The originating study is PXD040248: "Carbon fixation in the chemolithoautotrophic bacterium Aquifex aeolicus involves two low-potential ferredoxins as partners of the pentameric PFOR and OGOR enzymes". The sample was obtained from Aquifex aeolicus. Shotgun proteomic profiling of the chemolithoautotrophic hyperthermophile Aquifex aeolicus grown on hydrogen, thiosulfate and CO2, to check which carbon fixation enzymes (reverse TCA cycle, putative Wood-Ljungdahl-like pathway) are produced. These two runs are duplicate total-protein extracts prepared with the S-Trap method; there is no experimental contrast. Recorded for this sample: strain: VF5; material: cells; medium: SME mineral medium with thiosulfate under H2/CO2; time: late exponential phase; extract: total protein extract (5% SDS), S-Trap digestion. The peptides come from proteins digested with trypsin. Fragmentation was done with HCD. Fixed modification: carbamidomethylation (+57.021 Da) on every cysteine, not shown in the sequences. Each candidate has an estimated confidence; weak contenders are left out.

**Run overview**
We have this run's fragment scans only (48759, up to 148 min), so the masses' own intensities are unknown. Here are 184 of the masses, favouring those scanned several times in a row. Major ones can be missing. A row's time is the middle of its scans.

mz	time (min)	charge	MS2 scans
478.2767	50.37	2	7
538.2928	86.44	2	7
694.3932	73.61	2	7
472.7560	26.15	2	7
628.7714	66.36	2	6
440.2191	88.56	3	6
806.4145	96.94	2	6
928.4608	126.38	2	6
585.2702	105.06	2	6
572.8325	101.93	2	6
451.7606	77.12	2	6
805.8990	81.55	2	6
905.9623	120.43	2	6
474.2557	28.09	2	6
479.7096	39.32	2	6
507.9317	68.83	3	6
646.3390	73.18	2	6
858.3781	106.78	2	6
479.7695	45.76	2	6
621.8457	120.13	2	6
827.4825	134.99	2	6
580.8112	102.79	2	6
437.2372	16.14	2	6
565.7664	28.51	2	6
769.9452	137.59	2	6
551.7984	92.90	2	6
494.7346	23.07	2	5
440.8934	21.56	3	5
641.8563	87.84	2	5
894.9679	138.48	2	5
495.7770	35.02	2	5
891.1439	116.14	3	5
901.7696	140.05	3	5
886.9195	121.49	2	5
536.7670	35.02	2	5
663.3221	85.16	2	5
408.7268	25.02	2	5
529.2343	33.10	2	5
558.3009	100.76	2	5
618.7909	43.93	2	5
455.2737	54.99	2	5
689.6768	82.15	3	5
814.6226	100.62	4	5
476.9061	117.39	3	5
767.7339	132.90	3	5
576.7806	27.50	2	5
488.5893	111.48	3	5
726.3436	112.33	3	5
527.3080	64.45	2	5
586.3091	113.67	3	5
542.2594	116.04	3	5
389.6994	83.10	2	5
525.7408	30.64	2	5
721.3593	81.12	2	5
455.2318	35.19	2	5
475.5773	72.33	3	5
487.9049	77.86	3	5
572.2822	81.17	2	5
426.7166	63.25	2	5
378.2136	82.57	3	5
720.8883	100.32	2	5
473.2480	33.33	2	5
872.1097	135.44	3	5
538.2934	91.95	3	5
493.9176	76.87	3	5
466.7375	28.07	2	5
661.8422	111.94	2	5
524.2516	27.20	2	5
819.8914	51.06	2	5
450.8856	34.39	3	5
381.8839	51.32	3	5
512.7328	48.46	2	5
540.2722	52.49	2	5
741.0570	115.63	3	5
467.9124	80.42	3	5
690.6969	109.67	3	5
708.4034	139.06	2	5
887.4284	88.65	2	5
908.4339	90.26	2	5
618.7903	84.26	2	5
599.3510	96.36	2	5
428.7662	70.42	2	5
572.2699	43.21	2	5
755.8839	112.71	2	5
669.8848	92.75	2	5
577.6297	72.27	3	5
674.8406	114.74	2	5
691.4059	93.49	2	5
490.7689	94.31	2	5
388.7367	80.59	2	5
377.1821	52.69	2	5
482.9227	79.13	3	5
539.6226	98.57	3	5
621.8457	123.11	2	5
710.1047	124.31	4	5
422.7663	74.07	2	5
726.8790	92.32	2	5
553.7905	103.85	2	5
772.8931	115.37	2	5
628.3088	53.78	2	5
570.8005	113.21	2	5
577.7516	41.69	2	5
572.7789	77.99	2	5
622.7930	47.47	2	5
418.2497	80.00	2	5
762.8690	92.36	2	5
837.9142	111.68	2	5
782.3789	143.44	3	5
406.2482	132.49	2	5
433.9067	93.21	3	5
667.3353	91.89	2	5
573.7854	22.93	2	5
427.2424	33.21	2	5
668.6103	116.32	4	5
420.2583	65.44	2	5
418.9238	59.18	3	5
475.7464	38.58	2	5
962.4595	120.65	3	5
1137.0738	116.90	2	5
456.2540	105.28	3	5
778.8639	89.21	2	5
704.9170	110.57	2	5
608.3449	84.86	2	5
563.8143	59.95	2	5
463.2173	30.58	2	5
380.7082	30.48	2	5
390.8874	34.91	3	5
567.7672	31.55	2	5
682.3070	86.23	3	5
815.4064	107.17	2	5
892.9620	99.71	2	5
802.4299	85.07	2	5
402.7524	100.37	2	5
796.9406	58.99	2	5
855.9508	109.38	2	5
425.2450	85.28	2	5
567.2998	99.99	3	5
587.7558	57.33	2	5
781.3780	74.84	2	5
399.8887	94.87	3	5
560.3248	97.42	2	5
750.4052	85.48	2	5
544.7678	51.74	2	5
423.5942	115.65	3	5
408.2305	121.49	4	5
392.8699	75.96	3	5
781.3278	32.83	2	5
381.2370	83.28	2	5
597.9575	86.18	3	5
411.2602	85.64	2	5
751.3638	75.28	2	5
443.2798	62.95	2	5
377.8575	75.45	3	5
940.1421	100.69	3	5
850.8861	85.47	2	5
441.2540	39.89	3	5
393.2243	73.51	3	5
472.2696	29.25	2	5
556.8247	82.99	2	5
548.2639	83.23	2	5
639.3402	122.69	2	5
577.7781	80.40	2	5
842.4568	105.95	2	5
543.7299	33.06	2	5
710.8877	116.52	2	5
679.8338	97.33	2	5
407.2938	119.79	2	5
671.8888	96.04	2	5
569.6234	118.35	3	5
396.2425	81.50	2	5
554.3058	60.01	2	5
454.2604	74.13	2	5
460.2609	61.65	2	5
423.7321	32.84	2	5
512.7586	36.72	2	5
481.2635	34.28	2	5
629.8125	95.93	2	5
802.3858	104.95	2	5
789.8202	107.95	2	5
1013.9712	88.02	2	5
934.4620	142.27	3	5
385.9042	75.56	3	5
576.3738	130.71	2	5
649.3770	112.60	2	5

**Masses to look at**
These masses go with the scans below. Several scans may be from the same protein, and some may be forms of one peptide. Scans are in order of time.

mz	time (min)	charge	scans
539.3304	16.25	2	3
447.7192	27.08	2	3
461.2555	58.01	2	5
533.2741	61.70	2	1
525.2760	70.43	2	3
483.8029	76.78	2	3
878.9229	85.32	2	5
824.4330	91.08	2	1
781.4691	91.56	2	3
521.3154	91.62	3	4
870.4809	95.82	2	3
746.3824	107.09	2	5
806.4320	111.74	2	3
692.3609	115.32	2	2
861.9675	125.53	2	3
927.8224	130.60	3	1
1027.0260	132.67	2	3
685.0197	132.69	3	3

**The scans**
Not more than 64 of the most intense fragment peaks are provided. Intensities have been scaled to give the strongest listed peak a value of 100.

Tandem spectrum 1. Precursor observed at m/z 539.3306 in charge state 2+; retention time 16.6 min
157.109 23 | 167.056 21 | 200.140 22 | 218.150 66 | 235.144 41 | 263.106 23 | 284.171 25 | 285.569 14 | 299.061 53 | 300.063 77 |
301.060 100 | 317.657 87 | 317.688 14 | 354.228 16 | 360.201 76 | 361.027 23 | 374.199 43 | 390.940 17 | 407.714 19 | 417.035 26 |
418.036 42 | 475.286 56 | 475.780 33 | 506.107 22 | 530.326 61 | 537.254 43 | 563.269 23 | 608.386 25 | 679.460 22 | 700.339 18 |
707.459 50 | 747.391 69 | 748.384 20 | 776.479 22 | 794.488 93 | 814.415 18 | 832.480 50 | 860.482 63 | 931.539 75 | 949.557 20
Annotated peaks: 284.17 y2 +HK | 608.39 b5 | 707.46 b6 +V | 354.23 b6++ | 794.49 b7 +S | 931.54 b8 +H | 776.48 b7-H2O | 679.46 a6 | 530.33 precursor-H2O++
What it could be: {"RPQIIVSHK": 0.98}

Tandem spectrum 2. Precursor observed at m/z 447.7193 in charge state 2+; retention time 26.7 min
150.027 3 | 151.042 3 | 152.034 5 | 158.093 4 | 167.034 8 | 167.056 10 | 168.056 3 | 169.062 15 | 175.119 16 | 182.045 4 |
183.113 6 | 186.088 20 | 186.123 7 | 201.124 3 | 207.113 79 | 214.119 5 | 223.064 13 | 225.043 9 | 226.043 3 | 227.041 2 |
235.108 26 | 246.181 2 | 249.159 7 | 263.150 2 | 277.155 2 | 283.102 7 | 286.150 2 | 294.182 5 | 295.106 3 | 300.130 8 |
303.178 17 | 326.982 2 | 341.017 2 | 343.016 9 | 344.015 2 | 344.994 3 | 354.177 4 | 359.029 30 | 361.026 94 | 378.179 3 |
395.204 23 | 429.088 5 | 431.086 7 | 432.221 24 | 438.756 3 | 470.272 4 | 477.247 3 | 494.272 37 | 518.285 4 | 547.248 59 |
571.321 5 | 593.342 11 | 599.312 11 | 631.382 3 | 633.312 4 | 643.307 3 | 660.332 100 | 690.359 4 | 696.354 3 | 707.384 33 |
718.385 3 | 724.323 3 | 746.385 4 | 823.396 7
Annotated peaks: 175.12 y1 +R | 303.18 y2 +Q | 432.22 y3 +E | 547.25 y4 +D | 660.33 y5 +L | 823.40 y6 +Y | 235.11 b2 +AY | 158.09 y1-NH3 | 286.15 y2-NH3 | 643.31 y5-NH3 | 207.11 a2 | 249.16 int(YL-CO) | 277.16 int(YL)
What it could be: {"AYLDEQR": 0.99}
Apparently also in the isolation window: GQNVVGYR, charge 2, m/z 446.74; its peaks: 186.09 b2 | 300.13 b3 | 395.20 y3 | 494.27 y4 | 593.34 y5 | 707.38 y6

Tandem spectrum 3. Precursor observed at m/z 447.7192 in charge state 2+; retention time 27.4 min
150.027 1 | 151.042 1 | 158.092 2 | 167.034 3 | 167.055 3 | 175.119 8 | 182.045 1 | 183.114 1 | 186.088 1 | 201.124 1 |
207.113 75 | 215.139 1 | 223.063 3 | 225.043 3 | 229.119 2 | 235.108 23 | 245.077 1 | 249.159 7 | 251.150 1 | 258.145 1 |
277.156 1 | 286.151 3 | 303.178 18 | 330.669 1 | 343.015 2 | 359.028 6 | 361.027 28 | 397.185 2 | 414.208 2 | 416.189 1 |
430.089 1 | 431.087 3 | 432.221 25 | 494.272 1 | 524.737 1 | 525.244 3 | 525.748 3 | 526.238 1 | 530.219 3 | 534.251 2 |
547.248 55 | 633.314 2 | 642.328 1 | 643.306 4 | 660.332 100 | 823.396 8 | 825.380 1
The same precursor as scan 2. Recurring here: scan 2's b2, y1, y2, y3, y4, y5 and y6.
Annotated peaks: 175.12 y1 +R | 303.18 y2 +Q | 432.22 y3 +E | 547.25 y4 +D | 660.33 y5 +L | 330.67 y5++ | 823.40 y6 +Y | 235.11 b2 +AY | 158.09 y1-NH3 | 286.15 y2-NH3 | 414.21 y3-H2O | 530.22 y4-NH3 | 643.31 y5-NH3 | 207.11 a2 | 201.12 int(LD-CO) | 229.12 int(LD) | 245.08 int(DE) | 249.16 int(YL-CO) | 277.16 int(YL)
What it could be: {"AYLDEQR": 0.99}

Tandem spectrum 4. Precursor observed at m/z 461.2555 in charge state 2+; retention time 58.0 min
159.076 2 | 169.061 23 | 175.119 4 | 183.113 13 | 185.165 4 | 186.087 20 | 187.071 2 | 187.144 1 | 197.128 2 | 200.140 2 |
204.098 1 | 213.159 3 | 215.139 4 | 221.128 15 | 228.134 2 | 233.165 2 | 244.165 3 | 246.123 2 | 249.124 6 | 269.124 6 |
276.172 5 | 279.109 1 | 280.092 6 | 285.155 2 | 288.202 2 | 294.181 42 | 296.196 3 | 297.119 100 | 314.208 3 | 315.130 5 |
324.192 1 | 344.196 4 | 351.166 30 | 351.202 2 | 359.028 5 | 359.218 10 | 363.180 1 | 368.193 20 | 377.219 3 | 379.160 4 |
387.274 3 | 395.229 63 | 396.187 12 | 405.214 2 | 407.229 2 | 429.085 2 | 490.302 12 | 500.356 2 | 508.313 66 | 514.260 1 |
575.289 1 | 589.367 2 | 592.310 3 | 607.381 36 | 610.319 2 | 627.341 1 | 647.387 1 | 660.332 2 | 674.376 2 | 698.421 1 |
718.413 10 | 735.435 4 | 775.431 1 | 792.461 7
Annotated peaks: 294.18 y2 +FK | 395.23 y3 +T | 508.31 y4 +L | 607.38 y5 +V | 735.44 y6 +Q | 792.46 y7 +G | 187.07 b2 +EG | 315.13 b3 +Q | 276.17 y2-H2O | 377.22 y3-H2O | 490.30 y4-H2O | 589.37 y5-H2O | 718.41 y6-NH3 | 359.22 y6-H2O++ | 775.43 y7-NH3 | 169.06 b2-H2O | 297.12 b3-H2O | 396.19 b4-H2O | 610.32 b6-H2O | 159.08 a2 | 185.17 int(VL-CO) | 186.09 int(GQ) | 187.14 int(LT-CO) | 197.13 int(LT-H2O) | 200.14 int(QV-CO) | 213.16 int(VL) | 215.14 int(LT) | 221.13 int(TF-CO) | 228.13 int(QV) | 249.12 int(TF) | 285.16 int(GQV) | 296.20 int(VLT-H2O) | 314.21 int(VLT)
What it could be: {"EGQVLTFK": 0.99}

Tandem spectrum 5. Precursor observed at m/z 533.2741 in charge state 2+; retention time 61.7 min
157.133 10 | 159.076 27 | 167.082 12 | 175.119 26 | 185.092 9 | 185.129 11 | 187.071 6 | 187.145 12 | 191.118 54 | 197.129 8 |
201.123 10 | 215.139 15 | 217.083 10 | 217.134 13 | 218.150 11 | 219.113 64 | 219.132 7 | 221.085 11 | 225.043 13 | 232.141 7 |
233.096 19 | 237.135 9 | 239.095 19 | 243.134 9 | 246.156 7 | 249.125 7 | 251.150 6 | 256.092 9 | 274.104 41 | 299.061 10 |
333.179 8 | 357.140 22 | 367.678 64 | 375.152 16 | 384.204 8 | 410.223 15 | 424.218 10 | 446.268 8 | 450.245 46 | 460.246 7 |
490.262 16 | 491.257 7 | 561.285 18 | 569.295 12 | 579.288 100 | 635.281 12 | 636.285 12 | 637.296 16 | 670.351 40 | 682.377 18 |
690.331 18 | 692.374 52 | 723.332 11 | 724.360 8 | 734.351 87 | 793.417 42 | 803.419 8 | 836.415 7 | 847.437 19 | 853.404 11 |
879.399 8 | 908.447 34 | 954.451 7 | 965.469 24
Annotated peaks: 490.26 y5 | 637.30 y6 +M[Oxidation] | 734.35 y7 +P | 367.68 y7++ | 847.44 y8 +L | 424.22 y8++ | 219.11 b2 +AF | 670.35 y7-CH4SO | 191.12 a2
What it could be: {"AFLPM[Oxidation]SQAGK": 0.90}
Apparently also in the isolation window: TGDTIEGFAR, charge 2, m/z 533.76; its peaks: 159.08 b2 | 175.12 y1 | 246.16 y2 | 274.10 b3 | 375.15 b4 | 450.25 y4 | 579.29 y5 | 692.37 y6 | 793.42 y7 | 908.45 y8 | 965.47 y9

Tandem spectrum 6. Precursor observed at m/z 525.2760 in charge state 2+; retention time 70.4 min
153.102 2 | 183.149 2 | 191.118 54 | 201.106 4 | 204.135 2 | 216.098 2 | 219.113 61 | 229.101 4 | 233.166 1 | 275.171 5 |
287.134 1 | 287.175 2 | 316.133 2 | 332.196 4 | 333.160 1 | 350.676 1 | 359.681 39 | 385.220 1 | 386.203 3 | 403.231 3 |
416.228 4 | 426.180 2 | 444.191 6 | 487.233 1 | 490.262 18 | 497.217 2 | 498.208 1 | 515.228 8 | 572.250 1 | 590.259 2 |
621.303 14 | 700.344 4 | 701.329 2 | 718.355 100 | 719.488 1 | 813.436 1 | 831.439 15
Against scan 5, the neutral mass is about 16.00 Da lighter. The peaks in common include that scan's b2 and y5. Moved by the same mass, divided by the ion's charge: scan 5's y6 to 621.30, y7 to 718.36, y7++ to 359.68, y8 to 831.44, y8++ to 416.23.
Annotated peaks: 204.14 y2 +GK | 275.17 y3 +A | 403.23 y4 +Q | 490.26 y5 +S | 621.30 y6 +M | 718.36 y7 +P | 359.68 y7++ | 831.44 y8 +L | 416.23 y8++ | 219.11 b2 +AF | 332.20 b3 +L | 385.22 y4-H2O | 386.20 y4-NH3 | 700.34 y7-H2O | 701.33 y7-NH3 | 350.68 y7-H2O++ | 813.44 y8-H2O | 191.12 a2 | 201.11 int(PM-CO) | 216.10 int(SQ) | 229.10 int(PM) | 287.13 int(SQA) | 316.13 int(PMS) | 444.19 int(PMSQ) | 515.23 int(PMSQA) | 572.25 int(PMSQAG)
What it could be: {"AFLPMSQAGK": 0.99}

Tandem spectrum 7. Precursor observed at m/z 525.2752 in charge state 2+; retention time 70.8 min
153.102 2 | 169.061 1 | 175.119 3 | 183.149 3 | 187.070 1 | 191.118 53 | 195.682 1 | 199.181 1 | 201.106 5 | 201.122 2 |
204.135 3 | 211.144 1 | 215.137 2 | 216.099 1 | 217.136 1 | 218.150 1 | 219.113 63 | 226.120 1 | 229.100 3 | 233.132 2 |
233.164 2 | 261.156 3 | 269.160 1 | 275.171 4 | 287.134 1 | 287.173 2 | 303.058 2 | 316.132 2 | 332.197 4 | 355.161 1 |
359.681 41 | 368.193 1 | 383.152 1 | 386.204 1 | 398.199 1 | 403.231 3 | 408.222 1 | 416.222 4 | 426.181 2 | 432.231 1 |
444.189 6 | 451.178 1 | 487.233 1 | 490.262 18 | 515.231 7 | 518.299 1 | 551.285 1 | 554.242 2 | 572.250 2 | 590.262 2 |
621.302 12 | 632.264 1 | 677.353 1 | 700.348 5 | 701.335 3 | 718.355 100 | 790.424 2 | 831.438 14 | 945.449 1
The same precursor as scan 6 and at about the same time. Recurring here: that scan's y3, y4, y5, y6, y7, y7++, y8 and y8++.
Annotated peaks: 204.14 y2 +GK | 275.17 y3 +A | 403.23 y4 +Q | 490.26 y5 +S | 621.30 y6 +M | 718.36 y7 +P | 359.68 y7++ | 831.44 y8 +L | 416.22 y8++ | 219.11 b2 +AF | 332.20 b3 +L | 386.20 y4-NH3 | 700.35 y7-H2O | 701.34 y7-NH3 | 191.12 a2 | 183.15 int(LP-CO) | 201.11 int(PM-CO) | 211.14 int(LP) | 216.10 int(SQ) | 229.10 int(PM) | 287.13 int(SQA) | 316.13 int(PMS) | 444.19 int(PMSQ) | 515.23 int(PMSQA) | 572.25 int(PMSQAG)
What it could be: {"AFLPMSQAGK": 0.99}

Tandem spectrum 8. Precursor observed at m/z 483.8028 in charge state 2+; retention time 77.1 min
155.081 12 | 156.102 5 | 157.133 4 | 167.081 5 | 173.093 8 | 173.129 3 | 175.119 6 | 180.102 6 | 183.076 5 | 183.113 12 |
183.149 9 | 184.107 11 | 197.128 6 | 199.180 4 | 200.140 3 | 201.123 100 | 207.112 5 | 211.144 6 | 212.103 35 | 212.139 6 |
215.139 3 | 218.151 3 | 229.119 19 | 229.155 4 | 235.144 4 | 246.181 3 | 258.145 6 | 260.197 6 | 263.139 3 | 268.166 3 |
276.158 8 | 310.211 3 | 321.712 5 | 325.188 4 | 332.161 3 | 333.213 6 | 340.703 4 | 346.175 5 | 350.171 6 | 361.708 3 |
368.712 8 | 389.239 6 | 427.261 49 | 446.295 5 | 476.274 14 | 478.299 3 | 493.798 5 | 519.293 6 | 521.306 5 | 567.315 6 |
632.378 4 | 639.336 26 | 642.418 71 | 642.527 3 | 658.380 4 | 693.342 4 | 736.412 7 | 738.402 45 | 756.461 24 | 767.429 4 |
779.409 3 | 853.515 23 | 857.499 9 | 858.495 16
Annotated peaks: 246.18 y2 +VK | 333.21 y3 +S | 446.30 y4 +L | 642.42 y6 +PV | 321.71 y6++ | 756.46 y7 +N | 853.52 y8 +P | 427.26 y8++ | 211.14 b2 +IP | 325.19 b3 +N | 521.31 b5 +PV | 229.16 y2-NH3 | 215.14 y4-NH3++ | 183.15 a2 | 310.21 int(PVL)
What it could be: {"IPNPVLSVK": 0.99}

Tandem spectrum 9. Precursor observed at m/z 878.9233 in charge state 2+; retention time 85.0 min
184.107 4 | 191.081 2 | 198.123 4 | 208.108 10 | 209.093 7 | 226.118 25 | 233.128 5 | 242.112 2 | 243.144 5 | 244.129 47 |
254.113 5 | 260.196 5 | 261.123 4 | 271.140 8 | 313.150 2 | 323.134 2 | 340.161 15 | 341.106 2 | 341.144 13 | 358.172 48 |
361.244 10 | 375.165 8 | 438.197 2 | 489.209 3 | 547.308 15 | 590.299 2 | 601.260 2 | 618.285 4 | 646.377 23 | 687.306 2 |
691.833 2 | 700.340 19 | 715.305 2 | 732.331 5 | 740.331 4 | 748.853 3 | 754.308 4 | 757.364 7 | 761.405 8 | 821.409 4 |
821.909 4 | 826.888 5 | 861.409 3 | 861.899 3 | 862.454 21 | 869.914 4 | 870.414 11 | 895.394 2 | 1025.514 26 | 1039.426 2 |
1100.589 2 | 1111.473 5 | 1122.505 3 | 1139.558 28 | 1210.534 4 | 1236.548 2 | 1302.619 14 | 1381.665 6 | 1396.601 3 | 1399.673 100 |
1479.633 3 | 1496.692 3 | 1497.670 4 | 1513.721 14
Annotated peaks: 260.20 y2 +LK | 361.24 y3 +T | 547.31 y5 +GE | 646.38 y6 +V | 761.41 y7 +D | 862.45 y8 +T | 1025.51 y9 +Y | 1139.56 y10 +N | 1302.62 y11 +Y | 1399.67 y12 +P | 700.34 y12++ | 1513.72 y13 +N | 757.36 y13++ | 821.41 y14++ +K | 244.13 b2 +DK | 358.17 b3 +N | 618.29 b5 +PY | 732.33 b6 +N | 895.39 b7 +Y | 1111.47 b9 +TD | 1210.53 b10 +V | 1396.60 b12 +GE | 1381.67 y12-H2O | 691.83 y12-NH3++ | 1496.69 y13-NH3 | 748.85 y13-NH3++ | 226.12 b2-H2O | 340.16 b3-H2O | 341.14 b3-NH3 | 438.20 b4-NH3 | 601.26 b5-NH3 | 715.31 b6-NH3 | 1479.63 b13-H2O | 869.91 precursor-H2O++ | 870.41 precursor-NH3++ | 233.13 int(PY-CO) | 243.14 int(KN) | 261.12 int(PY) | 375.17 int(NPY) | 489.21 int(NPYN) | 754.31 int(PYNYTD) | 821.91 y14++ M+1
What it could be: {"DKNPYNYTDVGETLK": 0.99}

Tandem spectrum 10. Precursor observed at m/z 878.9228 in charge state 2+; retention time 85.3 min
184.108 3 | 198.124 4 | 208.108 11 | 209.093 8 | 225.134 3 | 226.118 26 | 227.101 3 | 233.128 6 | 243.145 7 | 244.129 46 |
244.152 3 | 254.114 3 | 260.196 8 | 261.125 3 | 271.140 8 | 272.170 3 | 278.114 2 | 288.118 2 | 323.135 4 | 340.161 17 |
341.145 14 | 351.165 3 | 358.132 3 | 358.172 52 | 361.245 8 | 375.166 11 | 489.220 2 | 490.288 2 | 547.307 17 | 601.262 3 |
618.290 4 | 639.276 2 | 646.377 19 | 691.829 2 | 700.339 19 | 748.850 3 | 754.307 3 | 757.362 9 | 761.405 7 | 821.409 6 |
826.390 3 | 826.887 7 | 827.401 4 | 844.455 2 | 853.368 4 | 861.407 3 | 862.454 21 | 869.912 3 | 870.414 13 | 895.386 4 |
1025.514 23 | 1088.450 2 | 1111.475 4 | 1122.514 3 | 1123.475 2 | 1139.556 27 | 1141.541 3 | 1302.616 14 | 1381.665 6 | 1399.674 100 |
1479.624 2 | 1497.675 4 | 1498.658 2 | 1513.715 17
The same precursor as scan 9 and at about the same time. Shared peaks include that scan's y9, y10, y11, y12, y12++, y13, y13++ and y14++.
Annotated peaks: 260.20 y2 +LK | 361.25 y3 +T | 490.29 y4 +E | 547.31 y5 +G | 646.38 y6 +V | 761.41 y7 +D | 862.45 y8 +T | 1025.51 y9 +Y | 1139.56 y10 +N | 1302.62 y11 +Y | 1399.67 y12 +P | 700.34 y12++ | 1513.72 y13 +N | 757.36 y13++ | 821.41 y14++ +K | 244.13 b2 +DK | 358.17 b3 +N | 618.29 b5 +PY | 895.39 b7 +NY | 1111.48 b9 +TD | 1381.67 y12-H2O | 691.83 y12-NH3++ | 748.85 y13-NH3++ | 226.12 b2-H2O | 227.10 b2-NH3 | 340.16 b3-H2O | 341.15 b3-NH3 | 601.26 b5-NH3 | 1479.62 b13-H2O | 869.91 precursor-H2O++ | 870.41 precursor-NH3++ | 233.13 int(PY-CO) | 243.15 int(KN) | 261.13 int(PY) | 278.11 int(YN) | 288.12 int(GET) | 375.17 int(NPY) | 639.28 int(PYNYT) | 754.31 int(PYNYTD)
What it could be: {"DKNPYNYTDVGETLK": 0.99}

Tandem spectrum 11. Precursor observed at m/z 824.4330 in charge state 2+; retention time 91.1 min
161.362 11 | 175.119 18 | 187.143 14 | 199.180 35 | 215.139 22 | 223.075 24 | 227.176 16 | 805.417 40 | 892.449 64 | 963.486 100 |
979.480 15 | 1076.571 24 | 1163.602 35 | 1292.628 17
Annotated peaks: 175.12 y1 +R | 805.42 y6 | 892.45 y7 +S | 963.49 y8 +A | 1076.57 y9 +I | 1163.60 y10 +S | 227.18 b2 +LL | 199.18 a2
What it could be: {"LLEESIASPEEFKR": 0.99}

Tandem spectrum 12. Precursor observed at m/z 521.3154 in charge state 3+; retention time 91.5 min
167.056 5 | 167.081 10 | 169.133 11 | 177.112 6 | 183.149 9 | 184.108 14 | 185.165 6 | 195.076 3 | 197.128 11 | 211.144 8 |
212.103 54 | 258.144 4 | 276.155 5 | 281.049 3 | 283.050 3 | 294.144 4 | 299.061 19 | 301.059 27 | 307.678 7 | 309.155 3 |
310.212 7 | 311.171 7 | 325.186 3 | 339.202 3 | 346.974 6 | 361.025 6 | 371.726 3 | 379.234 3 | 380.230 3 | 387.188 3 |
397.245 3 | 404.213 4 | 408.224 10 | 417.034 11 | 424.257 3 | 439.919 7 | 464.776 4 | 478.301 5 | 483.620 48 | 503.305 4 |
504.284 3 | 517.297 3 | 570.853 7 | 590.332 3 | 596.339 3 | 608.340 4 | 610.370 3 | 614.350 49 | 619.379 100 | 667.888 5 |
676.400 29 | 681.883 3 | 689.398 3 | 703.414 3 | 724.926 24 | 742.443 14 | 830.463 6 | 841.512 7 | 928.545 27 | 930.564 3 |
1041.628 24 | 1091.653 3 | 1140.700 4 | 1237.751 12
Relative to scan 8, the neutral mass is about 595.33 Da heavier. Shared peaks include scan 8's b2 and b3. Moved by the same mass, divided by the ion's charge: scan 8's y2 to 841.51 (y7 here), y3 to 928.55 (y8 here), y4 to 1041.63 (y9 here), y6 to 1237.75 (y11 here), y6++ to 619.38 (y11++ here).
Annotated peaks: 276.16 y2 +EK | 404.21 y3 +Q | 517.30 y4 +L | 614.35 y5 +P | 307.68 y5++ | 742.44 y6 +K | 371.73 y6++ | 841.51 y7 +V | 928.55 y8 +S | 464.78 y8++ | 1041.63 y9 +L | 1140.70 y10 +V | 570.85 y10++ | 1237.75 y11 +P | 619.38 y11++ | 676.40 y12++ +N | 724.93 y13++ +P | 483.62 y13+++ | 211.14 b2 +IP | 325.19 b3 +N | 258.14 y2-H2O | 387.19 y3-NH3 | 596.34 y5-H2O | 610.37 y11-H2O++ | 667.89 y12-NH3++ | 504.28 b5-NH3 | 703.41 b7-H2O | 183.15 a2 | 169.13 int(PV-CO) | 184.11 int(PN-CO) | 197.13 int(PV) | 212.10 int(PN) | 309.16 int(PNP) | 310.21 int(PVL) | 311.17 int(NPV) | 339.20 int(PLQ) | 397.25 int(PVLS) | 408.22 int(PNPV) | 424.26 int(NPVL) | 608.34 int(PNPVLS)
What it could be: {"IPNPVLSVKPLQEK": 0.99}

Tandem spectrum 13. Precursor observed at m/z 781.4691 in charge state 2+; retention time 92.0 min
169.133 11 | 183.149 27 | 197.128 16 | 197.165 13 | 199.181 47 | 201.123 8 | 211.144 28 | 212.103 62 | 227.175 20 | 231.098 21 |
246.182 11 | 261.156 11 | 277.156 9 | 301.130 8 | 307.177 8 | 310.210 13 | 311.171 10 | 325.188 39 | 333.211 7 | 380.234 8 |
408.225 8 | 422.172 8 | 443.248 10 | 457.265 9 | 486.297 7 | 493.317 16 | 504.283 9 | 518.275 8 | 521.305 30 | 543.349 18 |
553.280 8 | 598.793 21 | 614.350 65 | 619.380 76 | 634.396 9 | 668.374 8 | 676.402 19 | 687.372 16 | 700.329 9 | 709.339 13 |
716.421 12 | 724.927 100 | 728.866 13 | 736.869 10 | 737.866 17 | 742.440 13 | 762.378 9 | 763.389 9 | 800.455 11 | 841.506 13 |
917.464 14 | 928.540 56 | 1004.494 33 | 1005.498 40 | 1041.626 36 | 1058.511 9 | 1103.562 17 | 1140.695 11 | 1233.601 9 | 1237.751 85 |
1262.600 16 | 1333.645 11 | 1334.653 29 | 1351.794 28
Same neutral mass as scan 12, in a different charge state and at about the same time. The peaks in common include scan 12's y7, y8, y9, y10, y11, y11++, y12++ and y13++.
Annotated peaks: 614.35 y5 | 742.44 y6 +K | 841.51 y7 +V | 928.54 y8 +S | 1041.63 y9 +L | 1140.70 y10 +V | 1237.75 y11 +P | 619.38 y11++ | 1351.79 y12 +N | 676.40 y12++ | 724.93 y13++ +P | 211.14 b2 +IP | 325.19 b3 +N | 521.31 b5 +PV | 634.40 b6 +L | 716.42 y13-NH3++ | 307.18 b3-H2O | 504.28 b5-NH3 | 183.15 a2 | 493.32 a5 | 169.13 int(PV-CO) | 197.13 int(PV) | 201.12 int(LS) | 212.10 int(PN) | 310.21 int(PVL) | 311.17 int(NPV) | 408.23 int(PNPV)
What it could be: {"IPNPVLSVKPLQEK": 0.99}
Apparently also in the isolation window: ILTEVSGVNEEELK, charge 2, m/z 780.42; its peaks: 227.18 b2 | 457.27 b4 | 1004.49 y9 | 1103.56 y10 | 1333.65 y12

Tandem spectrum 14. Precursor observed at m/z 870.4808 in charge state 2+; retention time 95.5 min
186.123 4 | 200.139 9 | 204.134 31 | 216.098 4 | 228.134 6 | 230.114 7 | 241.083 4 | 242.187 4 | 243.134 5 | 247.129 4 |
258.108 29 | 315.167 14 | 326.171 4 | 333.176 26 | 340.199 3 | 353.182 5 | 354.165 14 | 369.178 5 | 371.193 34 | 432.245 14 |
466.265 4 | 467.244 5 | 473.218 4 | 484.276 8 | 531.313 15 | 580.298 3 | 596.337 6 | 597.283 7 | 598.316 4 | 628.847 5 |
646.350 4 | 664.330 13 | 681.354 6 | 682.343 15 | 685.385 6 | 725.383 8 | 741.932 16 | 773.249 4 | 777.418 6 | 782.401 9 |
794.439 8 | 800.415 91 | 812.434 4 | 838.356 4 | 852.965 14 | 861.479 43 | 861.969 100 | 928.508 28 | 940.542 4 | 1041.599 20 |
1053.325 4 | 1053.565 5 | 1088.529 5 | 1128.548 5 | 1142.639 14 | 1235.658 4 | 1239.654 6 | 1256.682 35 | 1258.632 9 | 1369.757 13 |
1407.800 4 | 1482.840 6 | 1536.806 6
Annotated peaks: 204.13 y2 +GK | 333.18 y3 +E | 432.25 y4 +V | 531.31 y5 +V | 646.35 y6 +D | 800.42 y8 +PG | 928.51 y9 +K | 1041.60 y10 +L | 1142.64 y11 +T | 1256.68 y12 +N | 628.85 y12++ | 1369.76 y13 +L | 685.39 y13++ | 1482.84 y14 +L | 741.93 y14++ | 258.11 b2 +QE | 371.19 b3 +L | 484.28 b4 +L | 598.32 b5 +N | 940.54 b8 +TLK | 1407.80 b13 | 1536.81 b14 +E | 186.12 y2-H2O | 315.17 y3-H2O | 782.40 y8-H2O | 1239.65 y12-NH3 | 241.08 b2-NH3 | 353.18 b3-H2O | 354.17 b3-NH3 | 466.27 b4-H2O | 467.24 b4-NH3 | 580.30 b5-H2O | 681.35 b6-H2O | 682.34 b6-NH3 | 794.44 b7-H2O | 230.11 a2 | 861.48 precursor-H2O++ | 861.97 precursor-NH3++ | 200.14 int(LN-CO) | 216.10 int(NT) | 228.13 int(LN) | 242.19 int(LK) | 243.13 int(EL) | 369.18 int(PGDV) | 597.28 int(PGDVVE)
What it could be: {"QELLNTLKPGDVVEGK": 0.99}

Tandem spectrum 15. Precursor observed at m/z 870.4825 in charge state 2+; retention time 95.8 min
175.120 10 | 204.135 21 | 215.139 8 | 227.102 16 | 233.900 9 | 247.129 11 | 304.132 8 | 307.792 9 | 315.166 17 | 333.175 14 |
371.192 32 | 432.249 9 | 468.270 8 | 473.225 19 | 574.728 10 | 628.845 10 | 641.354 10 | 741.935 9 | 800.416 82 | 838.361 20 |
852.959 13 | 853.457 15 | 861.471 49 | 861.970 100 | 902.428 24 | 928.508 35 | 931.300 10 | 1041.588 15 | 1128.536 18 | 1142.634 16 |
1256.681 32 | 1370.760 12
Same precursor as scan 14 and at about the same time. Recurring here: scan 14's y4, y8, y9, y10, y11, y12, y12++ and y14++.
Annotated peaks: 204.14 y2 +GK | 333.18 y3 +E | 432.25 y4 +V | 800.42 y8 | 928.51 y9 +K | 1041.59 y10 +L | 1142.63 y11 +T | 1256.68 y12 +N | 628.85 y12++ | 741.94 y14++ +LL | 371.19 b3 +QEL | 315.17 y3-H2O | 861.47 precursor-H2O++ | 861.97 precursor-NH3++ | 215.14 int(TL)
What it could be: {"QELLNTLKPGDVVEGK": 0.99}

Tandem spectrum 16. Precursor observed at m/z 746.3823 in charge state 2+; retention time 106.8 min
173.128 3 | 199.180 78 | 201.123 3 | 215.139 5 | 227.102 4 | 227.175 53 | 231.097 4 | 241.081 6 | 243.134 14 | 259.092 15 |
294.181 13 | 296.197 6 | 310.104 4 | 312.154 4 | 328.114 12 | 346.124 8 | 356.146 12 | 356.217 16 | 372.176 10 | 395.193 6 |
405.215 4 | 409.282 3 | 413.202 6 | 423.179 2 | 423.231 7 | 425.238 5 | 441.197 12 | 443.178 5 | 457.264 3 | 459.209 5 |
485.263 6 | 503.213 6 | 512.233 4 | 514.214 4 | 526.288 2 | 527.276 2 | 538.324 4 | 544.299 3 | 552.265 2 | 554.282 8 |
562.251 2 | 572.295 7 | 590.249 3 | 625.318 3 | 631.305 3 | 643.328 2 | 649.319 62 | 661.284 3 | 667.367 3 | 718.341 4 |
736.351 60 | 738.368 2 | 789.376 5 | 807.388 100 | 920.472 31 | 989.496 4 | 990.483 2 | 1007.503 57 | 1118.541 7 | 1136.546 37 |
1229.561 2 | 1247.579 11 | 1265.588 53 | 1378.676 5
Compared with scan 11, the neutral mass is about 156.10 Da lighter. The peaks in common include scan 11's b2. Shifted by that mass: scan 11's y6 to 649.32 (y5 here), y7 to 736.35 (y6 here), y8 to 807.39 (y7 here), y9 to 920.47 (y8 here), y10 to 1007.50 (y9 here).
Annotated peaks: 294.18 y2 +FK | 552.27 y4 +EE | 649.32 y5 +P | 736.35 y6 +S | 807.39 y7 +A | 920.47 y8 +I | 1007.50 y9 +S | 1136.55 y10 +E | 1265.59 y11 +E | 1378.68 y12 +L | 227.18 b2 +LL | 356.22 b3 +E | 485.26 b4 +E | 572.30 b5 +S | 405.22 y3-H2O | 631.31 y5-H2O | 718.34 y6-H2O | 789.38 y7-H2O | 395.19 y7-H2O++ | 989.50 y9-H2O | 990.48 y9-NH3 | 1118.54 y10-H2O | 1247.58 y11-H2O | 554.28 b5-H2O | 667.37 b6-H2O | 199.18 a2 | 457.26 a4 | 544.30 a5 | 173.13 int(SI-CO) | 201.12 int(SI) | 215.14 int(LE-CO) | 227.10 int(PE) | 231.10 int(EE-CO) | 241.08 int(EE-H2O) | 243.13 int(LE) | 259.09 int(EE) | 328.11 int(EES-H2O) | 346.12 int(EES) | 356.15 int(PEE) | 372.18 int(LEE) | 443.18 int(SPEE) | 459.21 int(LEES) | 503.21 int(PEEF)
What it could be: {"LLEESIASPEEFK": 0.99}

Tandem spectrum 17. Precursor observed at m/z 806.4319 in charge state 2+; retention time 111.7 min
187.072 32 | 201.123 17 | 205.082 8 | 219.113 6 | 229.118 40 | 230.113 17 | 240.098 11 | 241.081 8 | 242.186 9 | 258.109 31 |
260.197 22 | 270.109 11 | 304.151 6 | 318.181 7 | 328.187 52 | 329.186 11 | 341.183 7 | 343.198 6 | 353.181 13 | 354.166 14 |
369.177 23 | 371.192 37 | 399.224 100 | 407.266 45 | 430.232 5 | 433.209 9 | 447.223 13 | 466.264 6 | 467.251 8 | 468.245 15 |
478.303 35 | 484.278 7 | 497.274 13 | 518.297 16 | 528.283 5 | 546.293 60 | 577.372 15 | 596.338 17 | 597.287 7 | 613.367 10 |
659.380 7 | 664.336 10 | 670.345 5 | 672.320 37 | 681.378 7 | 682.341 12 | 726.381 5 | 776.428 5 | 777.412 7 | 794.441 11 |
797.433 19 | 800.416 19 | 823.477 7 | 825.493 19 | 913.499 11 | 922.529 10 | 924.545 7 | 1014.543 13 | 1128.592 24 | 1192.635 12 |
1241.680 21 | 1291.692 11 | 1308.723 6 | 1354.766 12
Compared with scan 14, the neutral mass is about 128.10 Da lighter. The peaks in common include that scan's b2, b3 and b4. Shifted by that mass: that scan's y3 to 205.08 (y2 here), y4 to 304.15 (y3 here), y8 to 672.32 (y7 here), y9 to 800.42 (y8 here), y10 to 913.50 (y9 here).
Annotated peaks: 205.08 y2 +EG | 304.15 y3 +V | 672.32 y7 | 800.42 y8 +K | 913.50 y9 +L | 1014.54 y10 +T | 1128.59 y11 +N | 1241.68 y12 +L | 1354.77 y13 +L | 258.11 b2 +QE | 371.19 b3 +L | 484.28 b4 +L | 1308.72 b12 | 187.07 y2-H2O | 240.10 b2-H2O | 241.08 b2-NH3 | 353.18 b3-H2O | 354.17 b3-NH3 | 466.26 b4-H2O | 467.25 b4-NH3 | 682.34 b6-NH3 | 794.44 b7-H2O | 922.53 b8-H2O | 1291.69 b12-NH3 | 230.11 a2 | 343.20 a3 | 797.43 precursor-H2O++ | 270.11 int(PGD) | 328.19 int(VVE) | 369.18 int(PGDV) | 468.25 int(PGDVV) | 597.29 int(PGDVVE)
What it could be: {"QELLNTLKPGDVVEG": 0.99}

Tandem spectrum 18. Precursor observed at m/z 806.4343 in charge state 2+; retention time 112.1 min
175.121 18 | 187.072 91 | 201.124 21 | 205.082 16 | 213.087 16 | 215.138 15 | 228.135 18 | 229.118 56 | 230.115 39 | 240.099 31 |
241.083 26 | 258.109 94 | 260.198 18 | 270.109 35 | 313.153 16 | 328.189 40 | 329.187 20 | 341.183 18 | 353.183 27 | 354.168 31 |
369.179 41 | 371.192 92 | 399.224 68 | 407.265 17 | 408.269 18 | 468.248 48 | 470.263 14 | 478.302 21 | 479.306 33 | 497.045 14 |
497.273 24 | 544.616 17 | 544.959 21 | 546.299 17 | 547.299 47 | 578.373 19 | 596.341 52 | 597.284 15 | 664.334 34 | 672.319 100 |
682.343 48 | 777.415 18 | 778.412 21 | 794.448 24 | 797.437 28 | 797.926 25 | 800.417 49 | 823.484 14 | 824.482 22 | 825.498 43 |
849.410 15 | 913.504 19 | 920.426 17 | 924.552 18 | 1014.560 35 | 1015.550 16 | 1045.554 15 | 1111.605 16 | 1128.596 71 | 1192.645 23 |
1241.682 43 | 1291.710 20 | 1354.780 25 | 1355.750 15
The same precursor as scan 17 and at about the same time. Recurring here: scan 17's y2, y7, y8, y9, y10, y11, y12 and y13.
Annotated peaks: 205.08 y2 +EG | 672.32 y7 | 800.42 y8 +K | 913.50 y9 +L | 1014.56 y10 +T | 1128.60 y11 +N | 1241.68 y12 +L | 1354.78 y13 +L | 258.11 b2 +QE | 371.19 b3 +L | 187.07 y2-H2O | 240.10 b2-H2O | 241.08 b2-NH3 | 353.18 b3-H2O | 354.17 b3-NH3 | 682.34 b6-NH3 | 794.45 b7-H2O | 1291.71 b12-NH3 | 230.12 a2 | 797.44 precursor-H2O++ | 797.93 precursor-NH3++ | 201.12 int(VE-CO) | 215.14 int(TL) | 228.14 int(LN) | 229.12 int(VE) | 270.11 int(PGD) | 328.19 int(VVE) | 369.18 int(PGDV) | 468.25 int(PGDVV) | 470.26 int(ELLN)
What it could be: {"QELLNTLKPGDVVEG": 0.99}

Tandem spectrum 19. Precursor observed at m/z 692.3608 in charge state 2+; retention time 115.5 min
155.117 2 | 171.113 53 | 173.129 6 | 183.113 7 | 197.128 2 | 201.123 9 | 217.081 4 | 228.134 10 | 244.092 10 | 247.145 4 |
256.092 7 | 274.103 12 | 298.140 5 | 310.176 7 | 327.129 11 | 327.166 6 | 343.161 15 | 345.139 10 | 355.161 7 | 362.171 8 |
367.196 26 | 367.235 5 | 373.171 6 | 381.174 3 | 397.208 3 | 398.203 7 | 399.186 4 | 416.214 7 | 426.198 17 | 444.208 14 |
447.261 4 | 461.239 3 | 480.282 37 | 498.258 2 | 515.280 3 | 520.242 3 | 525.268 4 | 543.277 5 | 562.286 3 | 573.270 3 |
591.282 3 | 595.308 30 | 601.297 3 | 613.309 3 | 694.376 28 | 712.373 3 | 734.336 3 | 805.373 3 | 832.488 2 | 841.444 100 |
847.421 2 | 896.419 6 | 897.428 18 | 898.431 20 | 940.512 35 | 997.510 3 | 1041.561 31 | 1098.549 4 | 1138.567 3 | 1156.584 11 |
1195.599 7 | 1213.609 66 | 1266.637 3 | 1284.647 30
Annotated peaks: 310.18 y2 +YK | 367.20 y3 +G | 480.28 y4 +I | 595.31 y5 +D | 694.38 y6 +V | 841.44 y7 +F | 940.51 y8 +V | 1041.56 y9 +T | 1156.58 y10 +D | 1213.61 y11 +G | 1284.65 y12 +A | 171.11 b2 +VA | 228.13 b3 +G | 343.16 b4 +D | 444.21 b5 +T | 543.28 b6 +V | 1138.57 y10-H2O | 1195.60 y11-H2O | 1266.64 y12-H2O | 426.20 b5-H2O | 525.27 b6-H2O | 416.21 a5 | 515.28 a6 | 173.13 int(TV-CO) | 183.11 int(TV-H2O) | 201.12 int(TV) | 217.08 int(DT) | 244.09 int(AGD) | 247.15 int(VF) | 256.09 int(GDT-H2O) | 274.10 int(GDT) | 345.14 int(AGDT) | 362.17 int(FVD) | 373.17 int(GDTV) | 447.26 int(TVFV) | 461.24 int(VFVD)
What it could be: {"VAGDTVFVDIGYK": 0.99}

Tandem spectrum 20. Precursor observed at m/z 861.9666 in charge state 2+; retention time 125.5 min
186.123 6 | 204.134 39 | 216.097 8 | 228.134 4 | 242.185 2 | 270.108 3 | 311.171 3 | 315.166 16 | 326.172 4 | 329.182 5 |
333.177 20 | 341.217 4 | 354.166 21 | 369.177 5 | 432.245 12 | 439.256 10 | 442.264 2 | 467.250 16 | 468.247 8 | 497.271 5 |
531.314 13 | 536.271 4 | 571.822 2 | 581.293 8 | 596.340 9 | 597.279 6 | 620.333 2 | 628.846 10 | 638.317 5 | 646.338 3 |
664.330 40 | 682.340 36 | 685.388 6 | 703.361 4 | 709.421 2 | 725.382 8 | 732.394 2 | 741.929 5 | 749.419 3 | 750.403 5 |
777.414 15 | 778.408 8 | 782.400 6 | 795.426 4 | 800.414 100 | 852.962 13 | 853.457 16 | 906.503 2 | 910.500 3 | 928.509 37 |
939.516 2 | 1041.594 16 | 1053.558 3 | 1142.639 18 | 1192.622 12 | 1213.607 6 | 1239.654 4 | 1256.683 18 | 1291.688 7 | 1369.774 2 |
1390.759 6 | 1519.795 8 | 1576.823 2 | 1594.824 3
Compared with scan 14, this peptide measures about 17.03 Da lighter. Shared peaks include that scan's y9, y10, y11, y12, y12++, y13, y13++ and y14++. Shifted by that mass: scan 14's b3 to 354.17, b4 to 467.25, b5 to 581.29, b13 to 1390.76, b14 to 1519.80.
Annotated peaks: 204.13 y2 +GK | 333.18 y3 +E | 432.25 y4 +V | 531.31 y5 +V | 646.34 y6 +D | 703.36 y7 +G | 800.41 y8 +P | 928.51 y9 +K | 1041.59 y10 +L | 1142.64 y11 +T | 571.82 y11++ | 1256.68 y12 +N | 628.85 y12++ | 1369.77 y13 +L | 685.39 y13++ | 741.93 y14++ +L | 354.17 b3 +[Gln->pyro-Glu]-QEL | 467.25 b4 +L | 581.29 b5 +N | 682.34 b6 +T | 795.43 b7 +L | 1192.62 b11 | 1291.69 b12 +V | 1390.76 b13 +V | 1519.80 b14 +E | 1576.82 b15 +G | 186.12 y2-H2O | 315.17 y3-H2O | 782.40 y8-H2O | 910.50 y9-H2O | 1239.65 y12-NH3 | 620.33 y12-NH3++ | 664.33 b6-H2O | 777.41 b7-H2O | 326.17 a3 | 439.26 a4 | 852.96 precursor-H2O++ | 853.46 precursor-NH3++ | 216.10 int(NT) | 228.13 int(LN) | 242.19 int(LK) | 270.11 int(PGD) | 311.17 int(LNT-H2O) | 329.18 int(LNT) | 341.22 int(LLN) | 369.18 int(PGDV) | 442.26 int(LLNT) | 468.25 int(PGDVV)
What it could be: {"[Gln->pyro-Glu]-QELLNTLKPGDVVEGK": 0.99}

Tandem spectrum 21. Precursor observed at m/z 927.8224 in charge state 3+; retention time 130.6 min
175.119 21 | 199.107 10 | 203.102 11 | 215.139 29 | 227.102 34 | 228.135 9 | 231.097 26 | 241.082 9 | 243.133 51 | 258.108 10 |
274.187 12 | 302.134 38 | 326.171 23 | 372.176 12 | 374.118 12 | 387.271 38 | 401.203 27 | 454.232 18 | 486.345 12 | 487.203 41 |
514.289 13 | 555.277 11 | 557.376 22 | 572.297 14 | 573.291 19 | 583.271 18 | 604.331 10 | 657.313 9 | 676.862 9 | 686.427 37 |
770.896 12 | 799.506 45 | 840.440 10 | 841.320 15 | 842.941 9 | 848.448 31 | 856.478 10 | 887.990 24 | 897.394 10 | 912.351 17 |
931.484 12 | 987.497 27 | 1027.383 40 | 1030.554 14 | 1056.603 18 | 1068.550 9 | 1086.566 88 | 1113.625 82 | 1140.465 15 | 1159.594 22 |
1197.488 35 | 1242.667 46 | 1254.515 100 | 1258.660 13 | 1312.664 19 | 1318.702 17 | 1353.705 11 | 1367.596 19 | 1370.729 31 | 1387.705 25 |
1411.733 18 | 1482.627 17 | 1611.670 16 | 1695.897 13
Annotated peaks: 175.12 y1 +R | 274.19 y2 +V | 387.27 y3 +L | 486.35 y4 +V | 557.38 y5 +A | 799.51 y7 +IE | 1056.60 y9 +QE | 1113.63 y10 +G | 1242.67 y11 +E | 1370.73 y12 +Q | 1695.90 y15 +PEV | 848.45 y15++ | 231.10 b2 +TE | 302.13 b3 +A | 401.20 b4 +V | 514.29 b5 +I | 987.50 b9 | 1086.57 b10 +V | 1312.66 b12 +PE | 1411.73 b13 +V | 1353.71 y12-NH3 | 676.86 y12-H2O++ | 840.44 b8-H2O | 1068.55 b10-H2O | 203.10 a2 | 199.11 int(PE-CO) | 215.14 int(EI-CO) | 227.10 int(PE) | 228.14 int(VQ) | 243.13 int(EI) | 258.11 int(QE) | 326.17 int(EVP) | 372.18 int(EIE) | 454.23 int(PEVQ) | 583.27 int(PEVQE)
What it could be: {"TEAVISKEEVPEVQEGQEIEAVLVR": 0.99}
Apparently also in the isolation window: GNPTVEVEVELESGALGR, charge 2, m/z 928.47; its peaks: 931.48 y9 | 1030.55 y10 | 1159.59 y11 | 1258.66 y12 | 1387.71 y13

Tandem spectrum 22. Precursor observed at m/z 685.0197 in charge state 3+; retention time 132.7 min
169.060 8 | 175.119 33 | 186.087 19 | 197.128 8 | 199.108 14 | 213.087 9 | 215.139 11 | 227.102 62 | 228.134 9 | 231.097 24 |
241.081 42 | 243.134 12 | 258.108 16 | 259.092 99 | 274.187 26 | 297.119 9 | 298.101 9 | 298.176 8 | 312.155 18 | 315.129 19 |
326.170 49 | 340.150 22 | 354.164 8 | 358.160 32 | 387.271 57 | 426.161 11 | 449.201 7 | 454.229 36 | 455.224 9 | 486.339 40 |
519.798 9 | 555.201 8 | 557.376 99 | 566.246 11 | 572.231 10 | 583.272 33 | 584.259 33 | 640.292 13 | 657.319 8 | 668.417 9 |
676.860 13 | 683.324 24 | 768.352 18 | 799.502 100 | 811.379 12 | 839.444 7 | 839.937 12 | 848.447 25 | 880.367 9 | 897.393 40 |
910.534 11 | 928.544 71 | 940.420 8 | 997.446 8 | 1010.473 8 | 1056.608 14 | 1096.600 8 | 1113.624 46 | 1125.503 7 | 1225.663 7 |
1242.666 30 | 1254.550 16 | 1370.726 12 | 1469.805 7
Relative to scan 21, this peptide measures about 728.41 Da lighter. Shared peaks include scan 21's y4, y5, y7, y9, y10, y11, y12 and y15++. Moved by the same mass: that scan's b9 to 259.09 (b2 here), b10 to 358.16 (b3 here), b12 to 584.26 (b5 here), b13 to 683.32 (b6 here).
Annotated peaks: 175.12 y1 +R | 274.19 y2 +V | 387.27 y3 +L | 486.34 y4 +V | 557.38 y5 +A | 799.50 y7 +IE | 928.54 y8 +E | 1056.61 y9 +Q | 1113.62 y10 +G | 1242.67 y11 +E | 1370.73 y12 +Q | 1469.81 y13 +V | 848.45 y15++ +PE | 259.09 b2 +EE | 358.16 b3 +V | 584.26 b5 +PE | 683.32 b6 +V | 811.38 b7 +Q | 940.42 b8 +E | 997.45 b9 +G | 1125.50 b10 +Q | 1254.55 b11 +E | 910.53 y8-H2O | 519.80 y9-H2O++ | 1096.60 y10-NH3 | 676.86 y12-H2O++ | 839.44 y15-H2O++ | 839.94 y15-NH3++ | 241.08 b2-H2O | 340.15 b3-H2O | 566.25 b5-H2O | 231.10 a2 | 186.09 int(GQ) | 197.13 int(VP) | 199.11 int(PE-CO) | 215.14 int(EI-CO) | 227.10 int(PE) | 228.13 int(VQ) | 243.13 int(EI) | 258.11 int(QE) | 297.12 int(QEG-H2O) | 315.13 int(QEG) | 326.17 int(EVP) | 454.23 int(PEVQ) | 583.27 int(PEVQE) | 640.29 int(PEVQEG)
What it could be: {"EEVPEVQEGQEIEAVLVR": 0.99}

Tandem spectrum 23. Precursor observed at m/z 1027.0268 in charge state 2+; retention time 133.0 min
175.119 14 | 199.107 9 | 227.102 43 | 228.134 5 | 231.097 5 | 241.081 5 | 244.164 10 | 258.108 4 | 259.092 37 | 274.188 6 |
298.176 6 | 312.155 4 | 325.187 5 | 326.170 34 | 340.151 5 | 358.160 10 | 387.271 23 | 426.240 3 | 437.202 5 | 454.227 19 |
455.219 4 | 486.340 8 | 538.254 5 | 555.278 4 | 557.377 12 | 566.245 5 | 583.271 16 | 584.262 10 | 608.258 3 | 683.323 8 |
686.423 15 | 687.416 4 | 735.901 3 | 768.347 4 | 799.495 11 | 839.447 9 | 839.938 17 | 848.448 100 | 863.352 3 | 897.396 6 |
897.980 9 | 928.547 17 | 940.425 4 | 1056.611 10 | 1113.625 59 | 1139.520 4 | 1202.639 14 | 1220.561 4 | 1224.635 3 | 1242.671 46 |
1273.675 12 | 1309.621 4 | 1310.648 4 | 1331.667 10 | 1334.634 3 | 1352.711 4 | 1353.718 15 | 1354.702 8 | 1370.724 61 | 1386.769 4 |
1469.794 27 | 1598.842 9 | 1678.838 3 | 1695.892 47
Same neutral mass as scan 22, at another charge and at about the same time. Shared peaks include scan 22's y7, y8, y9, y10, y11, y12, y13 and y15++.
Annotated peaks: 175.12 y1 +R | 274.19 y2 +V | 387.27 y3 +L | 486.34 y4 +V | 557.38 y5 +A | 686.42 y6 +E | 799.50 y7 +I | 928.55 y8 +E | 1056.61 y9 +Q | 1113.63 y10 +G | 1242.67 y11 +E | 1370.72 y12 +Q | 1469.79 y13 +V | 1598.84 y14 +E | 1695.89 y15 +P | 848.45 y15++ | 897.98 y16++ +V | 259.09 b2 +EE | 358.16 b3 +V | 584.26 b5 +PE | 683.32 b6 +V | 940.43 b8 +QE | 1352.71 y12-H2O | 839.45 y15-H2O++ | 839.94 y15-NH3++ | 241.08 b2-H2O | 340.15 b3-H2O | 437.20 b4-H2O | 566.25 b5-H2O | 231.10 a2 | 199.11 int(PE-CO) | 227.10 int(PE) | 228.13 int(VQ) | 258.11 int(QE) | 326.17 int(EVP) | 454.23 int(PEVQ) | 583.27 int(PEVQE)
What it could be: {"EEVPEVQEGQEIEAVLVR": 0.99}

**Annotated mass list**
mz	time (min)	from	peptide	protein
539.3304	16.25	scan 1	RPQIIVSHK	rpsA
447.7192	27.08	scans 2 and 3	AYLDEQR	rpsA
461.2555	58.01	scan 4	EGQVLTFK	rpsA
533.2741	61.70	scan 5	AFLPM[Oxidation]SQAGK	rpsA
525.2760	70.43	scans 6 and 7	AFLPMSQAGK	rpsA
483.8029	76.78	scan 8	IPNPVLSVK	rpsA
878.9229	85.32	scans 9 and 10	DKNPYNYTDVGETLK	rpsA
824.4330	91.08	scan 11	LLEESIASPEEFKR	rpsA
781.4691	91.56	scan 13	IPNPVLSVKPLQEK	rpsA
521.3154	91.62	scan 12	IPNPVLSVKPLQEK	rpsA
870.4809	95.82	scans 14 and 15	QELLNTLKPGDVVEGK	rpsA
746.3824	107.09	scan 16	LLEESIASPEEFK	rpsA
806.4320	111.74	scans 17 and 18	QELLNTLKPGDVVEG	rpsA
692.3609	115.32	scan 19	VAGDTVFVDIGYK	rpsA
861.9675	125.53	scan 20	[Gln->pyro-Glu]-QELLNTLKPGDVVEGK	rpsA
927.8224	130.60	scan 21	TEAVISKEEVPEVQEGQEIEAVLVR	rpsA
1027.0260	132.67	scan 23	EEVPEVQEGQEIEAVLVR	rpsA
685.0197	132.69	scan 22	EEVPEVQEGQEIEAVLVR	rpsA

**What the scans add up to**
- Scans 1, 2, 3, 4, 5, 6, 7, 8, 9, 10, 11, 12, 13, 14, 15, 16, 17, 18, 19, 20, 21, 22 and 23: 14 peptides of Small ribosomal subunit protein bS1 (rpsA, O67462). These scans cover residues 7-20, 31-68, 73-86, 123-132, 136-143, 153-168, 173-188 and 220-234 of its 535 residues.